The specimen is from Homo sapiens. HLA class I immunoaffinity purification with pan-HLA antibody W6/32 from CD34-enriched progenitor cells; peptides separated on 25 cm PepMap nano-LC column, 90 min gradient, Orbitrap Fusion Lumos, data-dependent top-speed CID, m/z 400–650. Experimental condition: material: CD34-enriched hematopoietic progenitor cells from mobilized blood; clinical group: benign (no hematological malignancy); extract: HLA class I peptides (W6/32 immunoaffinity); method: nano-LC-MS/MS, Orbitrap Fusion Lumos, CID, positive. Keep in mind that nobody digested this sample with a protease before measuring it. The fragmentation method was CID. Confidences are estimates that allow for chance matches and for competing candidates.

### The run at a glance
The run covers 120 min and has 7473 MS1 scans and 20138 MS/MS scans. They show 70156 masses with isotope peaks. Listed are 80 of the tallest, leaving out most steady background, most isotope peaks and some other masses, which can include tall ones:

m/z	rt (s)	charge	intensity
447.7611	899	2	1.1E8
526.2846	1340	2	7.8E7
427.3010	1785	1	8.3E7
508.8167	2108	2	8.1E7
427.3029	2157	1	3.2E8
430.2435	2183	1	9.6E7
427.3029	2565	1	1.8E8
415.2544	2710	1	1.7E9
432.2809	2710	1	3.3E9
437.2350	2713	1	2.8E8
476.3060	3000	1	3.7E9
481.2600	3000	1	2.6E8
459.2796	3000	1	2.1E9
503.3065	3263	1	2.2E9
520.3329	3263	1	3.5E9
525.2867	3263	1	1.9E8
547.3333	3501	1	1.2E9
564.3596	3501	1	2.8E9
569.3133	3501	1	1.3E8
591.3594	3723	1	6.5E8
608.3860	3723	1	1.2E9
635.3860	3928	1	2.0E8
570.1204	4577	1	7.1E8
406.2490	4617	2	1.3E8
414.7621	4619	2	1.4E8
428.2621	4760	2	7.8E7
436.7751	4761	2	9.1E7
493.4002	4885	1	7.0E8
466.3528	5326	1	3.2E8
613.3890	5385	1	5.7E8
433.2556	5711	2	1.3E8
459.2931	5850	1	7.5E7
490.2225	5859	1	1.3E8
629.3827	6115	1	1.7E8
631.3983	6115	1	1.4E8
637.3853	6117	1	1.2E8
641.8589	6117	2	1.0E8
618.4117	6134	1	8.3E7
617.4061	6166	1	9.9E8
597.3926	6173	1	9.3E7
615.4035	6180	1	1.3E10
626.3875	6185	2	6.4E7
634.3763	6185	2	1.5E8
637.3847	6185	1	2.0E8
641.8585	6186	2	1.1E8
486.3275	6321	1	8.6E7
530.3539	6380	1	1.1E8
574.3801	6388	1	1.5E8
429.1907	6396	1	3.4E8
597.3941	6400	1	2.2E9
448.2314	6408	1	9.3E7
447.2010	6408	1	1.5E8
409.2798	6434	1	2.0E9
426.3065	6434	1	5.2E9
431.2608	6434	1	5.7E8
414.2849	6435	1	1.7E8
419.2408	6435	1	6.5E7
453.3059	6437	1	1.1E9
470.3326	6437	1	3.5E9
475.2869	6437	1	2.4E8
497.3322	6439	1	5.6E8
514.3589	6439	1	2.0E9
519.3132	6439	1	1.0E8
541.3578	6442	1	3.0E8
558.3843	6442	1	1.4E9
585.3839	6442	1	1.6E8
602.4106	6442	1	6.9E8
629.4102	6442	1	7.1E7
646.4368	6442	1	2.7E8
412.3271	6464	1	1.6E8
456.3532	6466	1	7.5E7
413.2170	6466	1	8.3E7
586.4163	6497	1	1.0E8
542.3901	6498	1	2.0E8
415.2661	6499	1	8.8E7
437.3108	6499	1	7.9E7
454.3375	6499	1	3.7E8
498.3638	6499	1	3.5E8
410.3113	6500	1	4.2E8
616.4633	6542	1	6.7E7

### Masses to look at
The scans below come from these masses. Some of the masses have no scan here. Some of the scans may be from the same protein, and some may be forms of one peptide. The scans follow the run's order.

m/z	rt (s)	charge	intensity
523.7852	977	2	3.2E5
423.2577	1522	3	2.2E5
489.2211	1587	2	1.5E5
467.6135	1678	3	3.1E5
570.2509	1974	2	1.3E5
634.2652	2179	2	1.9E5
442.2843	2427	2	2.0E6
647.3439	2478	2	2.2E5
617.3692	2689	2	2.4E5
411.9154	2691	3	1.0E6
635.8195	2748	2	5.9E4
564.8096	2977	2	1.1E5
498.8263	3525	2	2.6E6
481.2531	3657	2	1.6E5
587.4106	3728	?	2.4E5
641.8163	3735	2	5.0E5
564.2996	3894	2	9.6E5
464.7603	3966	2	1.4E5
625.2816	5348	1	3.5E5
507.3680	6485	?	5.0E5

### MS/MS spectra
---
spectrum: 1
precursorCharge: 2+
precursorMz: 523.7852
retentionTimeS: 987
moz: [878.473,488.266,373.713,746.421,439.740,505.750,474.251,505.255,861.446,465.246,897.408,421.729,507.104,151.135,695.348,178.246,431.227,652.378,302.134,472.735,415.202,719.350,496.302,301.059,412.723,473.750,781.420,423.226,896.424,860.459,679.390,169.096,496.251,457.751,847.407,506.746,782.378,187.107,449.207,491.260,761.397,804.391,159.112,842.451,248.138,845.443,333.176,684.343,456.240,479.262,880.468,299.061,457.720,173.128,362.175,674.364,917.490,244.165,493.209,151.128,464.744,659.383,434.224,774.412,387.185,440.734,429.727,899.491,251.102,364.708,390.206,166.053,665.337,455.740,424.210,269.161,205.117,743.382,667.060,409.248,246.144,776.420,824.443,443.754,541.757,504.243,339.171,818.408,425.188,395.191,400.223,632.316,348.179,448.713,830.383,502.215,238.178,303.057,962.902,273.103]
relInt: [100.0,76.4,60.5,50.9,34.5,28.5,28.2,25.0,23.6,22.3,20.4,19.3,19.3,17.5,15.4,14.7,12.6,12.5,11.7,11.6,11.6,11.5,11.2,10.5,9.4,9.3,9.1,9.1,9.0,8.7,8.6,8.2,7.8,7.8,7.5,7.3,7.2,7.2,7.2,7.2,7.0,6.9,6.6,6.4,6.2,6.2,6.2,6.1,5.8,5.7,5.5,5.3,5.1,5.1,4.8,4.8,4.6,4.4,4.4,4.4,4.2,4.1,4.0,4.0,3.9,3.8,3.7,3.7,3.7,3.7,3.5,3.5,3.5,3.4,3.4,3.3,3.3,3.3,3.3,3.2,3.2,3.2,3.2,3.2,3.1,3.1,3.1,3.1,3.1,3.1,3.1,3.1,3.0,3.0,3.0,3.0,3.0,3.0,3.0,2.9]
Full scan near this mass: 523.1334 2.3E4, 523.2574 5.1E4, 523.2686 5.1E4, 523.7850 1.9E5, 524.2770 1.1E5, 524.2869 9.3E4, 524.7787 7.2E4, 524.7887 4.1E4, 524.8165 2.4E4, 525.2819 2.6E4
Suggested sequence: APPERKYSV
Confidence: 0.99
Source protein: Actin, cytoplasmic 1 (ACTB, P60709) (or a close relative)
Fragment matches: y2 at 205.12, y5 at 652.38, y6 at 781.42, y7 at 878.47, y7 2+ at 439.74, y8 2+ at 488.27, b2 at 169.10, b4 at 395.19, b6 at 679.39, b7 at 842.45, b7 2+ at 421.73, b8 2+ at 465.25, y2-H2O at 187.11, y7-H2O at 860.46, y7-NH3 at 861.45, y7-NH3 2+ at 431.23, y8-H2O 2+ at 479.26, b3-H2O at 248.14, b7-H2O at 824.44, b7-H2O 2+ at 412.72, b8-H2O 2+ at 456.24, int PERKY at 674.36, int PERKYS at 761.40

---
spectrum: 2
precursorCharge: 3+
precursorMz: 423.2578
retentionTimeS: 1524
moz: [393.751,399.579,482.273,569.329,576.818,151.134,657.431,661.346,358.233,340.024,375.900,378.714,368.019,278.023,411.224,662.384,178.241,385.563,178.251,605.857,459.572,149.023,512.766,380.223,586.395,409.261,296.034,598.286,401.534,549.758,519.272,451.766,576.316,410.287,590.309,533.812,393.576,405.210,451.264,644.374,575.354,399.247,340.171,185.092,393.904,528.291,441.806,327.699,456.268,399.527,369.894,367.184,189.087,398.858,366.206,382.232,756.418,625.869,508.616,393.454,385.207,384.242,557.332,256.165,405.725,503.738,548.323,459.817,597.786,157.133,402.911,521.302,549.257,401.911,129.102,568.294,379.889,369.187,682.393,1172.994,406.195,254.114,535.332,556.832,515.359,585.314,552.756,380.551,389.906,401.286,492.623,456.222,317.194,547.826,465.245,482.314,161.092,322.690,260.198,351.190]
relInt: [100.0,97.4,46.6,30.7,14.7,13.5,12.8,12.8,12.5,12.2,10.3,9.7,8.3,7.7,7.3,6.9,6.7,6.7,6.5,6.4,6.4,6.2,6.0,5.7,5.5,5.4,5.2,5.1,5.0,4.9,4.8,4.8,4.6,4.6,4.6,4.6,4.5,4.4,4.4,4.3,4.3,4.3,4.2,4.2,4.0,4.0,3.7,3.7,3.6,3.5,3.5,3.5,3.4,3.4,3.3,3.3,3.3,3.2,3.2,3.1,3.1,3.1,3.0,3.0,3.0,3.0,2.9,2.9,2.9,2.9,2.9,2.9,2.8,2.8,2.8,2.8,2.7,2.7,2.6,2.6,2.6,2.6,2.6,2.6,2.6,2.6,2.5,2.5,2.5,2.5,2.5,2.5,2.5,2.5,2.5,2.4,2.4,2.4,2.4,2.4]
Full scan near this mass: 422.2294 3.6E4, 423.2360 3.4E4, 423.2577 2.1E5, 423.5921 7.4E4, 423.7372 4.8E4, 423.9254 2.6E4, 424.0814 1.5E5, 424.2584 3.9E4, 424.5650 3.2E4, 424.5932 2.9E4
Suggested sequence: IPRDSLLRRAA
Confidence: 0.90
Source protein: DNA topoisomerase 2-beta (TOP2B, Q02880)
Fragment matches: y2 at 161.09, y3 at 317.19, y7 2+ at 393.75, y8 2+ at 451.26, y10 3+ at 385.56, b4 at 482.27, b6 at 682.39, y4-NH3 at 456.27, y10-NH3 2+ at 569.33, b4-NH3 at 465.25, int PRD at 369.19, int PRDS at 456.22, y8 2+ isotope at 451.77

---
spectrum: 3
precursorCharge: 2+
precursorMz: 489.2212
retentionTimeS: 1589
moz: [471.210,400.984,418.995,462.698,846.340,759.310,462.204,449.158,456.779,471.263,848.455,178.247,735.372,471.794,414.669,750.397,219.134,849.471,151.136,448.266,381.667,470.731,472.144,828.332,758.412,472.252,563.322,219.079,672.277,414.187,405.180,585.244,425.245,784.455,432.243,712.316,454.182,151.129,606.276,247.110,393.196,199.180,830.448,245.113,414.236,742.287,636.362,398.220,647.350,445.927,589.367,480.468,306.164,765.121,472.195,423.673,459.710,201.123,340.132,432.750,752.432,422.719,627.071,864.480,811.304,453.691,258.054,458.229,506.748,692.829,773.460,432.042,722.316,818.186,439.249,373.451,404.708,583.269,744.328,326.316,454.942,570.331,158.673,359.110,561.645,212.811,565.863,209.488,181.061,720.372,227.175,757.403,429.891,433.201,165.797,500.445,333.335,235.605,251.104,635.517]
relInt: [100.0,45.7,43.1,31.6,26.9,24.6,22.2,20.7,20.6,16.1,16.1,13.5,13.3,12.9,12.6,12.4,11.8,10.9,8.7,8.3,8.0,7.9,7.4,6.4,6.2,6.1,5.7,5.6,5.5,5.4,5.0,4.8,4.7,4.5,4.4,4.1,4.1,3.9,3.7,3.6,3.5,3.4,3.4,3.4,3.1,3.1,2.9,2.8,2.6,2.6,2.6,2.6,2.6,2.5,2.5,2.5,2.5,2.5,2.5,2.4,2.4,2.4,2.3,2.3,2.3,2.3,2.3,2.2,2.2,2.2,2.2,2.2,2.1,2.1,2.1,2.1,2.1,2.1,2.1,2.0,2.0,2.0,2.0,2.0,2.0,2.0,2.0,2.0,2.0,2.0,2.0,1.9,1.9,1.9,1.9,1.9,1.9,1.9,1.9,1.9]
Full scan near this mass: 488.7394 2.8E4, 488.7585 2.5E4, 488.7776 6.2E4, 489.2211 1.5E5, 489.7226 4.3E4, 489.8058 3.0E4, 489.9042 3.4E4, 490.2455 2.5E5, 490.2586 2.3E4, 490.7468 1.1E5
Suggested sequence: QPMNNSSSL
Confidence: 0.99
Source protein: AT-rich interactive domain-containing protein 1B (ARID1B, Q8NFD5)
Fragment matches: y2 at 219.13, y3 at 306.16, y4 at 393.20, b5 at 585.24, b6 at 672.28, b7 at 759.31, b8 at 846.34, y2-H2O at 201.12, b3-NH3 at 340.13, b7-NH3 at 742.29, b8-H2O at 828.33

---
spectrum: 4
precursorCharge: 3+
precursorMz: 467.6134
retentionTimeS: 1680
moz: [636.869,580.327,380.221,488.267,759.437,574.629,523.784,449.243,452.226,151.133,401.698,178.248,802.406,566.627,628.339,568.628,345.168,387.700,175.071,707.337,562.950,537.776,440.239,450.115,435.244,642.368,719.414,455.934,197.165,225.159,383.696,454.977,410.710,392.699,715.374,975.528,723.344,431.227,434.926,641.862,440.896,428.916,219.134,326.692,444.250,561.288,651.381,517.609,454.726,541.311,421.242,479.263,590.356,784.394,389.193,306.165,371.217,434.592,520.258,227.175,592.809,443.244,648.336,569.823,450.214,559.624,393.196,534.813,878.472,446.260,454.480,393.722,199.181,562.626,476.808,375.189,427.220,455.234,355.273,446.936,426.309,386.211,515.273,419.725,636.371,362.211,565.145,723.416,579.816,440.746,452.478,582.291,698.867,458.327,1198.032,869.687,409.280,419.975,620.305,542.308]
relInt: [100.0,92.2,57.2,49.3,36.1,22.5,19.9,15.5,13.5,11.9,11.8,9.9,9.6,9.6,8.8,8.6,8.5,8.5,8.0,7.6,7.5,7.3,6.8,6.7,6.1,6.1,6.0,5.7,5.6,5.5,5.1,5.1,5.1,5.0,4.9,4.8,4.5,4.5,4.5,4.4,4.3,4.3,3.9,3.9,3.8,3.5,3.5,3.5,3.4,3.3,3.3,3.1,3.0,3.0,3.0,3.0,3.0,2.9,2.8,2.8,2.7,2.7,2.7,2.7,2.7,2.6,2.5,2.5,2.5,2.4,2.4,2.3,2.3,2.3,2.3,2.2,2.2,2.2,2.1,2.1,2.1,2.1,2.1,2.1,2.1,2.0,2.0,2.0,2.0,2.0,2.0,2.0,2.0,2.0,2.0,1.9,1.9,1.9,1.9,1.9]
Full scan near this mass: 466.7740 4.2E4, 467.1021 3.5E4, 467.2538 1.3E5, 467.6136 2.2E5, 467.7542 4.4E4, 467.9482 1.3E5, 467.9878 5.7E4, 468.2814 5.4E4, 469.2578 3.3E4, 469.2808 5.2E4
Relative to scan 1, the neutral mass is about 354.26 Da heavier. Shared peaks include scan 1's y7 and y8 2+. Shifted by that mass, divided by the ion's charge: scan 1's b8 2+ to 642.37 (b11 2+ here).
Suggested sequence: KIIAPPERKYSV
Confidence: 0.99
Source protein: Actin, cytoplasmic 1 (ACTB, P60709) (or a close relative)
Fragment matches: y5 2+ at 326.69, y7 at 878.47, y8 at 975.53, y8 2+ at 488.27, y9 2+ at 523.78, y10 2+ at 580.33, y11 2+ at 636.87, b3 at 355.27, b4 at 426.31, b11 2+ at 642.37, y7-NH3 2+ at 431.23, y8-H2O 2+ at 479.26, y9-NH3 2+ at 515.27, b2-NH3 at 225.16, b4-NH3 at 409.28, b10-NH3 2+ at 590.36

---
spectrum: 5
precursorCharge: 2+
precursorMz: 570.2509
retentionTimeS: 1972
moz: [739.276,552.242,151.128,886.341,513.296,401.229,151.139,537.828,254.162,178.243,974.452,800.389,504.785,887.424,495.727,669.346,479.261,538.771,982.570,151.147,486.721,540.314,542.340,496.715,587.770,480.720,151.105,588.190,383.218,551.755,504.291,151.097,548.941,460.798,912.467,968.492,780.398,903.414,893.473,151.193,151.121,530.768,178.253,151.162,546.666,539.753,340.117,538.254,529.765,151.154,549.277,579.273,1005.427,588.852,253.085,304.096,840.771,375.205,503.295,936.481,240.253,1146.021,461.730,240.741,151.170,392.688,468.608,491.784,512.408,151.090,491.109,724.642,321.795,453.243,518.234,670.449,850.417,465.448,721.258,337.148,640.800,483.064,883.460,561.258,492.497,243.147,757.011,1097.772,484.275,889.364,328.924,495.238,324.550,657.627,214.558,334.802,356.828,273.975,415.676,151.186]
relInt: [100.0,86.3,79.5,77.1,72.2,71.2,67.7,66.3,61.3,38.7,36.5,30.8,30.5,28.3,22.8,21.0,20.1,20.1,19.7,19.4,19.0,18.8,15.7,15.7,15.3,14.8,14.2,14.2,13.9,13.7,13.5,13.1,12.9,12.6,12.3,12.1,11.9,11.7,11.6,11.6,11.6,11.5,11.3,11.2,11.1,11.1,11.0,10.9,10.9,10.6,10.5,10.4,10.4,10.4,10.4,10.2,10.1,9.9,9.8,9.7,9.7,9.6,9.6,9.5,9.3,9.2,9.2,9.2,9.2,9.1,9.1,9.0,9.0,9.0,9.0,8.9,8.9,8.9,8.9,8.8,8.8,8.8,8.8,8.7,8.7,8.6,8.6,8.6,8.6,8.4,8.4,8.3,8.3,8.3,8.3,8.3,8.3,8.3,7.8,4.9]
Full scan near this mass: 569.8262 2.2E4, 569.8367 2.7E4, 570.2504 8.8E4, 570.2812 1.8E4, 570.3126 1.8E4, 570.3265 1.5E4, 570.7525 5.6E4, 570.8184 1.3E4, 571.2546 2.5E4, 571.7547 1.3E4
Suggested sequence: RPFPGNMSSM[+15.9949]
Confidence: 0.99
Source protein: AT-rich interactive domain-containing protein 1B (ARID1B, Q8NFD5)
Fragment matches: y2 at 253.09, y3 at 340.12, y7 at 739.28, y8 at 886.34, b2 at 254.16, b3 at 401.23, b6 at 669.35, b7 at 800.39, b8 at 887.42, b9 at 974.45, b3-H2O at 383.22, precursor-CH4SO 2+ at 538.25

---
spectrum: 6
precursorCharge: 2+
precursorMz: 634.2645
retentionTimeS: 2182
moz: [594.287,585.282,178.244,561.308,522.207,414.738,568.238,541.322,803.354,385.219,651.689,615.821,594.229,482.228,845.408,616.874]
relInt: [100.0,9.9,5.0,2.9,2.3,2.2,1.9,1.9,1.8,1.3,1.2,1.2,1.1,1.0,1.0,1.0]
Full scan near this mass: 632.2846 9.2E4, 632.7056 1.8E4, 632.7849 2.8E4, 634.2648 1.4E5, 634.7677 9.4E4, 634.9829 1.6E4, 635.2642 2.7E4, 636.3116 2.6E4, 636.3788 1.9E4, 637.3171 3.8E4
Suggested sequence: unassigned

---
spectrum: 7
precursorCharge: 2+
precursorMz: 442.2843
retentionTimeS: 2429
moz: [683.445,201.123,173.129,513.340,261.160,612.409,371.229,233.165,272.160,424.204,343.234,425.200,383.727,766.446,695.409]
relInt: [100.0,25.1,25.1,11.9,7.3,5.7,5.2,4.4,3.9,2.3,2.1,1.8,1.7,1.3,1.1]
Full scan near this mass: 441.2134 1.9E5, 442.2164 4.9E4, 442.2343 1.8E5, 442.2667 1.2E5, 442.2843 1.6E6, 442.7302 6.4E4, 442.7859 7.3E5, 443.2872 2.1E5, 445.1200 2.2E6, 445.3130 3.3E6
Suggested sequence: TVAVPLVGK
Confidence: 0.90
Source protein: Derlin-1 (DERL1, Q9BUN8)
Fragment matches: y5 at 513.34, y6 at 612.41, y7 at 683.45, b2 at 201.12, b3 at 272.16, b4 at 371.23, a2 at 173.13, a4 at 343.23

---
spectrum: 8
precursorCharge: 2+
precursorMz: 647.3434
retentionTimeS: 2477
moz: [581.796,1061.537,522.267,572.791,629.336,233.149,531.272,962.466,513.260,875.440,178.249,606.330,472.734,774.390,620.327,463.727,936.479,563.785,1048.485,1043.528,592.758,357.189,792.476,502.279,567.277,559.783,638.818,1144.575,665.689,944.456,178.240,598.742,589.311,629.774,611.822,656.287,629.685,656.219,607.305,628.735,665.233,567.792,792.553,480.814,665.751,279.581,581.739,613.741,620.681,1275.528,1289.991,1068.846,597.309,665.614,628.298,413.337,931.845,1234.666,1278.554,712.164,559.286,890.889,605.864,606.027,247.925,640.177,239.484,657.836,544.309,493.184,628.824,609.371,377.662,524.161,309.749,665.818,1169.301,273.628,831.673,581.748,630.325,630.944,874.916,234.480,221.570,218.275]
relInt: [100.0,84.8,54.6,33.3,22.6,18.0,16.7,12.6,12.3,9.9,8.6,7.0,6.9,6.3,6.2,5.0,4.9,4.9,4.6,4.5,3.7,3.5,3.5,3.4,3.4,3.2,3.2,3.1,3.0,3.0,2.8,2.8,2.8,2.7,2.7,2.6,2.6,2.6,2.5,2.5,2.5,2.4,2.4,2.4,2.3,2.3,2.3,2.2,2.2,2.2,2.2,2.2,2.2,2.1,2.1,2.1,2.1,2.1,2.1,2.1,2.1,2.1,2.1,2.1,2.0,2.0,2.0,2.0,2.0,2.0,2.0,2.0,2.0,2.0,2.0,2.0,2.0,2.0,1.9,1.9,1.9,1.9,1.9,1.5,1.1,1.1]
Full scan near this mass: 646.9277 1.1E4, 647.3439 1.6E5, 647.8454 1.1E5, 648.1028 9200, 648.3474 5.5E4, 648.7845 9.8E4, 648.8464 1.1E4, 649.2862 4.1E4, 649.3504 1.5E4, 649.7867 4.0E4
Suggested sequence: RPFTSGQTSVTL
Confidence: 0.99
Source protein: Zinc finger protein 264 (ZNF264, O43296)
Fragment matches: y2 at 233.15, b4 at 502.28, b5 at 589.31, b7 at 774.39, b8 at 875.44, b9 at 962.47, b10 at 1061.54, b10 2+ at 531.27, b11 2+ at 581.80, b9-H2O at 944.46, b9-H2O 2+ at 472.73, b10-H2O at 1043.53, b10-H2O 2+ at 522.27, b11-H2O at 1144.58, b11-H2O 2+ at 572.79

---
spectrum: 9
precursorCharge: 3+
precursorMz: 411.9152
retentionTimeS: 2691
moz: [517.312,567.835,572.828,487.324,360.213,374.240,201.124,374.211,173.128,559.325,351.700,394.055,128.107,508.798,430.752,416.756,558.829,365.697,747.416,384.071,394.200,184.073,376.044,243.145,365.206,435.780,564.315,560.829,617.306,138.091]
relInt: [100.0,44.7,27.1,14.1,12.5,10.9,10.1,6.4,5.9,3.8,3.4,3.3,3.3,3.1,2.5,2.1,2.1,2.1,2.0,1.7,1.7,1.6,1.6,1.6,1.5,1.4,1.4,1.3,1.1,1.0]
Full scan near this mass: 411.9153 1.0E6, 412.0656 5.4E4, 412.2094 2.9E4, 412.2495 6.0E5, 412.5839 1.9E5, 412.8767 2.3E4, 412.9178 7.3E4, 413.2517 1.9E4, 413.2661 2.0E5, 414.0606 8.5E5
Suggested sequence: VTYRNLINKL
Confidence: 0.99
Source protein: Something about silencing protein 10 (UTP3, Q9NQZ2)
Fragment matches: y3 at 374.24, y4 at 487.32, y7 2+ at 435.78, y8 2+ at 517.31, y9 2+ at 567.84, b2 at 201.12, b6 at 747.42, b6 2+ at 374.21, b7 2+ at 430.75, y8-NH3 2+ at 508.80, y9-H2O 2+ at 558.83, y9-NH3 2+ at 559.33, b5-NH3 at 617.31, b6-H2O 2+ at 365.21, b6-NH3 2+ at 365.70, a2 at 173.13, int NK at 243.15

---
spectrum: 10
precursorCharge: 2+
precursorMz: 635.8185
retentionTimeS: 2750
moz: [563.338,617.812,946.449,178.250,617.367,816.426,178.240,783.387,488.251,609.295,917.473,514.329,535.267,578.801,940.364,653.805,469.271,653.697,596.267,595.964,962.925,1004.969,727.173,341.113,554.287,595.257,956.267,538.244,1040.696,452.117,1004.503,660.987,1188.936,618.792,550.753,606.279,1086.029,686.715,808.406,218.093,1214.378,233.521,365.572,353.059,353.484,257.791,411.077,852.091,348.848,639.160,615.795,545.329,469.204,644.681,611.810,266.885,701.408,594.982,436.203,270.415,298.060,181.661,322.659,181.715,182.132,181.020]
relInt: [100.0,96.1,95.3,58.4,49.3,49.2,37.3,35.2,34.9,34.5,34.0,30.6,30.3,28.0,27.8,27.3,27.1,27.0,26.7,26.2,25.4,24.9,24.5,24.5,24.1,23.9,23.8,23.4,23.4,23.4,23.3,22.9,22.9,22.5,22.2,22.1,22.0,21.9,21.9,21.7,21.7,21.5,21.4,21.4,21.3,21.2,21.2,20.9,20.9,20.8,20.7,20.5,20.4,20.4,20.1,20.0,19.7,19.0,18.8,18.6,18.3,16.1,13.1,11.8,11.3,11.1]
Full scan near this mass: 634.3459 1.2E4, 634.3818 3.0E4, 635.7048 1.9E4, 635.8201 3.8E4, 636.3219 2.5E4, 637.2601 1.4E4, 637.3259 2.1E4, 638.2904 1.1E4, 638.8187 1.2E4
Suggested sequence: NPLYKEATSTF
Confidence: 0.99
Source protein: Integrin beta-3 (ITGB3, P05106)
Fragment matches: y7 at 783.39, y8 at 946.45, y10 2+ at 578.80, b4 at 488.25, b7 at 816.43, b8 at 917.47, b9 at 1004.50

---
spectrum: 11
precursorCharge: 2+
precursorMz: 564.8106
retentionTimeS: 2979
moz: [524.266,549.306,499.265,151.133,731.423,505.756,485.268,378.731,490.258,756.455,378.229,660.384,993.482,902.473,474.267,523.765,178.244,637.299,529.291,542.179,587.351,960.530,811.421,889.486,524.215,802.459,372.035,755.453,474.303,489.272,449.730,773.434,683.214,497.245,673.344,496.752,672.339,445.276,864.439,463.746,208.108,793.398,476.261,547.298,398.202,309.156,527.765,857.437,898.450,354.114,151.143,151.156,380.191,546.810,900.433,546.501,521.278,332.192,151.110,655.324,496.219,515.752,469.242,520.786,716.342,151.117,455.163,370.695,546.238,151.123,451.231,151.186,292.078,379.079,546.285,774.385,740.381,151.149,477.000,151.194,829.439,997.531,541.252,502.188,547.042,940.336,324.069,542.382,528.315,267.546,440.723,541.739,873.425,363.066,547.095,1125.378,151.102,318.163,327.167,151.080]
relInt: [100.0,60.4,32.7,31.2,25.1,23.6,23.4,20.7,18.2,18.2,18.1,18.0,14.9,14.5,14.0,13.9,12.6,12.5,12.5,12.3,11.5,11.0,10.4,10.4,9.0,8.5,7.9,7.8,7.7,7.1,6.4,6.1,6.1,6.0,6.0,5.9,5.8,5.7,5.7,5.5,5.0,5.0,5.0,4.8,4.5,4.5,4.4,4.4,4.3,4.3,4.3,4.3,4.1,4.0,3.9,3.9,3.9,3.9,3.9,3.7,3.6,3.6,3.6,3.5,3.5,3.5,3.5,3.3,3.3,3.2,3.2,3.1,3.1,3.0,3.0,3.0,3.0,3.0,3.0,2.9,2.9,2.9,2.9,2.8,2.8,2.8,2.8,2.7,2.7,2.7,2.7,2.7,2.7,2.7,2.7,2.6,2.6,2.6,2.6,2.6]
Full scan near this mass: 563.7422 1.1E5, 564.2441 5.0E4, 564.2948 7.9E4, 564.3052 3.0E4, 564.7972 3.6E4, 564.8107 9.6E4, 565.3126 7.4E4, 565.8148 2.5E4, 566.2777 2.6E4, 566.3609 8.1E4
Suggested sequence: APASAAWRSVL
Confidence: 0.99
Source protein: Surfeit locus protein 1 (SURF1, Q15526)
Fragment matches: y4 at 474.30, y5 at 660.38, y6 at 731.42, y7 at 802.46, y8 at 889.49, y9 at 960.53, y10 2+ at 529.29, b4 at 327.17, b5 at 398.20, b6 at 469.24, b7 at 655.32, b8 at 811.42, b9 at 898.45, b9 2+ at 449.73, b10 at 997.53, b10 2+ at 499.27, y10-NH3 2+ at 520.79, b4-H2O at 309.16, b5-H2O at 380.19, b6-H2O at 451.23, b7-H2O at 637.30, b8-H2O at 793.40, b9-H2O 2+ at 440.72, b10-H2O 2+ at 490.26

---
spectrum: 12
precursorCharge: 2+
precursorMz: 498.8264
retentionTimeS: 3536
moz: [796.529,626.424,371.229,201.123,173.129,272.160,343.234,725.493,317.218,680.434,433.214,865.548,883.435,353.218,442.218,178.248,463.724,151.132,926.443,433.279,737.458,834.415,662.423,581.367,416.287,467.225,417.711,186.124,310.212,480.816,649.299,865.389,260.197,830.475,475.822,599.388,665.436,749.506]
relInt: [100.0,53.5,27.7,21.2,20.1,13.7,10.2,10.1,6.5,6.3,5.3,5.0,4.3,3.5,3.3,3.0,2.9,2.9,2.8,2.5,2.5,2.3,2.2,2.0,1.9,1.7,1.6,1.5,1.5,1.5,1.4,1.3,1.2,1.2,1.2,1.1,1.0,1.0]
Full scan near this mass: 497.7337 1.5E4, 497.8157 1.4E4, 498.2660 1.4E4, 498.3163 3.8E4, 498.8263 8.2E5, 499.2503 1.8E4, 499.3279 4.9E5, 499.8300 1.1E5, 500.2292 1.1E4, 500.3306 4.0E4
Relative to scan 7, this peptide measures about 113.08 Da heavier. Recurring here: that scan's b2, b3 and b4. Moved by the same mass: that scan's y5 to 626.42 (y6 here), y6 to 725.49 (y7 here), y7 to 796.53 (y8 here).
Suggested sequence: TVAVPLVGKL
Confidence: 0.99
Source protein: Derlin-1 (DERL1, Q9BUN8)
Fragment matches: y2 at 260.20, y3 at 317.22, y4 at 416.29, y6 at 626.42, y7 at 725.49, y8 at 796.53, b2 at 201.12, b3 at 272.16, b4 at 371.23, b6 at 581.37, b7 at 680.43, b8 at 737.46, b9 at 865.55, b9 2+ at 433.28, b4-H2O at 353.22, b7-H2O at 662.42, a2 at 173.13, a4 at 343.23, int GK at 186.12, int VPL at 310.21

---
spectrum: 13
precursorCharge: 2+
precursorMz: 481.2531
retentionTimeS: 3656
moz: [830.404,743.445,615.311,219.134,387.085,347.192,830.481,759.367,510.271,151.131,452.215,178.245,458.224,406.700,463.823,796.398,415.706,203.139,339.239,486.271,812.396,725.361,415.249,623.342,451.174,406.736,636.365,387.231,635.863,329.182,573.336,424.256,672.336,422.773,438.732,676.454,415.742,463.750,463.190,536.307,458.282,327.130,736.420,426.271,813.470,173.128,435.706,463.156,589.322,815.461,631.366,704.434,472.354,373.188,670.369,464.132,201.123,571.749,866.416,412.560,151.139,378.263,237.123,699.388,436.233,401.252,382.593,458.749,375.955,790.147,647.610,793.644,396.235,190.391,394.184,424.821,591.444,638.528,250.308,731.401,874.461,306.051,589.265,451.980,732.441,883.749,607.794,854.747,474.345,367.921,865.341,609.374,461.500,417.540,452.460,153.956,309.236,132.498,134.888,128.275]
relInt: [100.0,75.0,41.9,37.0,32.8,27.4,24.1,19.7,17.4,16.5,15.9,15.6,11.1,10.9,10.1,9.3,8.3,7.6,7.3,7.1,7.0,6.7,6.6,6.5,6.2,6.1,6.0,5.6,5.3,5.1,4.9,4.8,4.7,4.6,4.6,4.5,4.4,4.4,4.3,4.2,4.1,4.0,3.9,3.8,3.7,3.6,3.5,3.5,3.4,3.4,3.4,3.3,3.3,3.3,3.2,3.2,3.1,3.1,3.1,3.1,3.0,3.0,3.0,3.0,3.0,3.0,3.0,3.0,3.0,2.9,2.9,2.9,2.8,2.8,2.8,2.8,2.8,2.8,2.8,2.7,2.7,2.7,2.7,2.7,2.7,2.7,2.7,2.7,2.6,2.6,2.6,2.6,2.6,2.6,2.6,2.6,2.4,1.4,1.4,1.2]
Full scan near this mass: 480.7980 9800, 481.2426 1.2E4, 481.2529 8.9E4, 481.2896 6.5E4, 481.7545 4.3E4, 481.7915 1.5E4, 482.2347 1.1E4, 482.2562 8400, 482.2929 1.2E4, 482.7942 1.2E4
Suggested sequence: FPQIEGSAL
Confidence: 0.99
Source protein: Cysteine protease ATG4C (ATG4C, Q96DT6)
Fragment matches: y2 at 203.14, y4 at 347.19, y6 at 589.32, b3 at 373.19, b4 at 486.27, b5 at 615.31, b6 at 672.34, b7 at 759.37, b8 at 830.40, y4-H2O at 329.18, y5-H2O at 458.22, b8-H2O at 812.40

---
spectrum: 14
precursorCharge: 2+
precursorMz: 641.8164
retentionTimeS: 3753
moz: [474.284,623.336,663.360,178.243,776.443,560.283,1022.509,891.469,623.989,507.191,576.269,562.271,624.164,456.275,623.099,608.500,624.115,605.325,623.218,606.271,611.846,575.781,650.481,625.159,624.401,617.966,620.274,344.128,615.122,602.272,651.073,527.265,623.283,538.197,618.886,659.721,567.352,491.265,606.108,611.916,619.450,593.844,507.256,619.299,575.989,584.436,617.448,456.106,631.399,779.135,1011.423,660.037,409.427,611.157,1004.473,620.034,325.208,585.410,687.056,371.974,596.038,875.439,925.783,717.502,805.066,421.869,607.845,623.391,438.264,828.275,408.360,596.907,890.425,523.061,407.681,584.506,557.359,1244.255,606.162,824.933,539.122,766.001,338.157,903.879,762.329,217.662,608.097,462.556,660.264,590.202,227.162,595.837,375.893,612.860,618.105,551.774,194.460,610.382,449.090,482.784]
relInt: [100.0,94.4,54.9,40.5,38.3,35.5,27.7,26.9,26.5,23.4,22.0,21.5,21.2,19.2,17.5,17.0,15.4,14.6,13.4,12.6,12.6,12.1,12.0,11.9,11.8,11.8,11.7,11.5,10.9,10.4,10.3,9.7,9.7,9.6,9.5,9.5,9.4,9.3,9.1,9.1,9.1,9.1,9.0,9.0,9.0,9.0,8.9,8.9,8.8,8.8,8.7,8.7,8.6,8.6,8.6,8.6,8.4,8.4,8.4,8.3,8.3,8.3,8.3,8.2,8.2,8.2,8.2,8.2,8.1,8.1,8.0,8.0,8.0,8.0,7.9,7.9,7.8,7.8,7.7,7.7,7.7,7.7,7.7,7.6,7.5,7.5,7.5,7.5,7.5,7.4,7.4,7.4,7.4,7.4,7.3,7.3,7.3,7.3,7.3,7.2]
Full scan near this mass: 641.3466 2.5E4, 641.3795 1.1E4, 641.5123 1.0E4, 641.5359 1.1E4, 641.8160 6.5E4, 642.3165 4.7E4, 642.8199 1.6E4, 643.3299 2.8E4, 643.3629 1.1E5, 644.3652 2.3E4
Suggested sequence: YPMDLGGRNFL
Confidence: 0.99
Source protein: Derlin-1 (DERL1, Q9BUN8)
Fragment matches: y6 at 663.36, y7 at 776.44, y8 at 891.47, y9 at 1022.51, y10 2+ at 560.28, b4 at 507.19, b5 at 620.27, b8 at 890.43, b9 at 1004.47, b10 2+ at 576.27, y10-NH3 2+ at 551.77, int PMD at 344.13

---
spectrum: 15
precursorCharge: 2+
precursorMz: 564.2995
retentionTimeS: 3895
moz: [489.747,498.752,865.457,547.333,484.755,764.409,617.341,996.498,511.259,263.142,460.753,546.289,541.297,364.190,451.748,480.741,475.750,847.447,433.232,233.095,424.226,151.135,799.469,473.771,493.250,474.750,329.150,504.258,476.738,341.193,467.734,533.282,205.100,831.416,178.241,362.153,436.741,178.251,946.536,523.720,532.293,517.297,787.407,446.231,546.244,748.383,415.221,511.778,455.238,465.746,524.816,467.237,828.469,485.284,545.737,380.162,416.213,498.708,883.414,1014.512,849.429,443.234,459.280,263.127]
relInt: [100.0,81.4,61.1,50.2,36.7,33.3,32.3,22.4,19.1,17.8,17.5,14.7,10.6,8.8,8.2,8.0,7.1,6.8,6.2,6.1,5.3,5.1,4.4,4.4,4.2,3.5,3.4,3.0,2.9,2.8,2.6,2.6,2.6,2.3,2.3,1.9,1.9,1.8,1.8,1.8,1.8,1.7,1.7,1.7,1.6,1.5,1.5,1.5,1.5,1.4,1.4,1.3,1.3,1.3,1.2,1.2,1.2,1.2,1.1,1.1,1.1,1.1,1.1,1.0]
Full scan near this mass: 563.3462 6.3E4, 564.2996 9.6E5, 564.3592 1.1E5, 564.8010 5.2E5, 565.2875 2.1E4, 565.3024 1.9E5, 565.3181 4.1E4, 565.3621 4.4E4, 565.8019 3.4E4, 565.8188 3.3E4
Suggested sequence: SPRYIFTML
Confidence: 0.99
Source protein: DNA topoisomerase 2-beta (TOP2B, Q02880) (or a close relative)
Fragment matches: y2 at 263.14, y3 at 364.19, y4 at 511.26, y6 at 787.41, b3 at 341.19, b4 at 504.26, b5 at 617.34, b6 at 764.41, b7 at 865.46, b7 2+ at 433.23, b8 at 996.50, b8 2+ at 498.75, y4-H2O at 493.25, y8-H2O 2+ at 511.78, b7-H2O at 847.45, b7-H2O 2+ at 424.23, b8-H2O 2+ at 489.75, int TM-CO at 205.10, int TM at 233.10, int FTM-H2O at 362.15, int FTM at 380.16

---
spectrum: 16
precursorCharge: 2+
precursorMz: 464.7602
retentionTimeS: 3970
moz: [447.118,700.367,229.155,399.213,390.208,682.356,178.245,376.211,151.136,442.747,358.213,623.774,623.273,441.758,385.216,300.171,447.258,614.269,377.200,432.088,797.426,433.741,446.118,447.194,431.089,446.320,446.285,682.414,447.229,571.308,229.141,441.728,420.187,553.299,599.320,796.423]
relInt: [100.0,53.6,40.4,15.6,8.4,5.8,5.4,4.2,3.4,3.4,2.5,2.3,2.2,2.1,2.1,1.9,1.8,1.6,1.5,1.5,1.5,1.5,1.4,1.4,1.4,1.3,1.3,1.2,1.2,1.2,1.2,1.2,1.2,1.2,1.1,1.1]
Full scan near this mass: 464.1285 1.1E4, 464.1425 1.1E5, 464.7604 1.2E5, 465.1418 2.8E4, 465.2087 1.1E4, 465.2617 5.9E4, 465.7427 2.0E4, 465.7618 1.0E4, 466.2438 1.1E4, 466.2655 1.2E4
Suggested sequence: IPFPSGTPL
Confidence: 0.98
Source protein: Aminoacyl tRNA synthase complex-interacting multifunctional protein 1 (AIMP1, Q12904)
Fragment matches: y2 at 229.16, y6 at 571.31, b3 at 358.21, b6 at 599.32, b7 at 700.37, b8 at 797.43, y6-H2O at 553.30, b7-H2O at 682.36

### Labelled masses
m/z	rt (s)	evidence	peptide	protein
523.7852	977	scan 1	APPERKYSV	ACTB (or a close relative)
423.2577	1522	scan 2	IPRDSLLRRAA	TOP2B
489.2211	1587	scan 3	QPMNNSSSL	ARID1B
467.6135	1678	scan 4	KIIAPPERKYSV	ACTB (or a close relative)
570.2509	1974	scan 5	RPFPGNMSSM[+15.9949]	ARID1B
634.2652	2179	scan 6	unlabelled	-
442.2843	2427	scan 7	TVAVPLVGK	DERL1
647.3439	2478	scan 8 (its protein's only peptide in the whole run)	RPFTSGQTSVTL	ZNF264 (rests on one peptide)
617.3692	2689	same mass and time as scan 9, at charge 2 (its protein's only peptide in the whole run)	VTYRNLINKL	UTP3 (rests on one peptide)
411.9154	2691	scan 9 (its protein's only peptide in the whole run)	VTYRNLINKL	UTP3 (rests on one peptide)
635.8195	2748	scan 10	NPLYKEATSTF	ITGB3
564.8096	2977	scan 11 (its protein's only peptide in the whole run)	APASAAWRSVL	SURF1 (rests on one peptide)
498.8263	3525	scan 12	TVAVPLVGKL	DERL1
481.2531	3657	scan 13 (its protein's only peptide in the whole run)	FPQIEGSAL	ATG4C (rests on one peptide)
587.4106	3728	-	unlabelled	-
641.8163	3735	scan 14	YPMDLGGRNFL	DERL1
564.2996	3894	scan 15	SPRYIFTML	TOP2B (or a close relative)
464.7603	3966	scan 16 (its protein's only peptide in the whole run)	IPFPSGTPL	AIMP1 (rests on one peptide)
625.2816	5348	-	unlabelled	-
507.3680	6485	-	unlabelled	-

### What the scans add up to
- Scans 1 and 4: 2 peptides of Actin, cytoplasmic 1 (ACTB, P60709). These scans cover residues 328-339 of its 375 residues. Each could also come from a close relative.
- Scans 2 and 15: 2 peptides of DNA topoisomerase 2-beta (TOP2B, Q02880). These scans cover residues 823-831 and 1354-1364 of its 1626 residues. 1 of the peptides could also come from a close relative.
- Scans 3 and 5: 2 peptides of AT-rich interactive domain-containing protein 1B (ARID1B, Q8NFD5). These scans cover residues 977-986 and 1051-1059 of its 2319 residues.
- Scans 7, 12 and 14: 3 peptides of Derlin-1 (DERL1, Q9BUN8). These scans cover residues 22-31 and 190-200 of its 251 residues.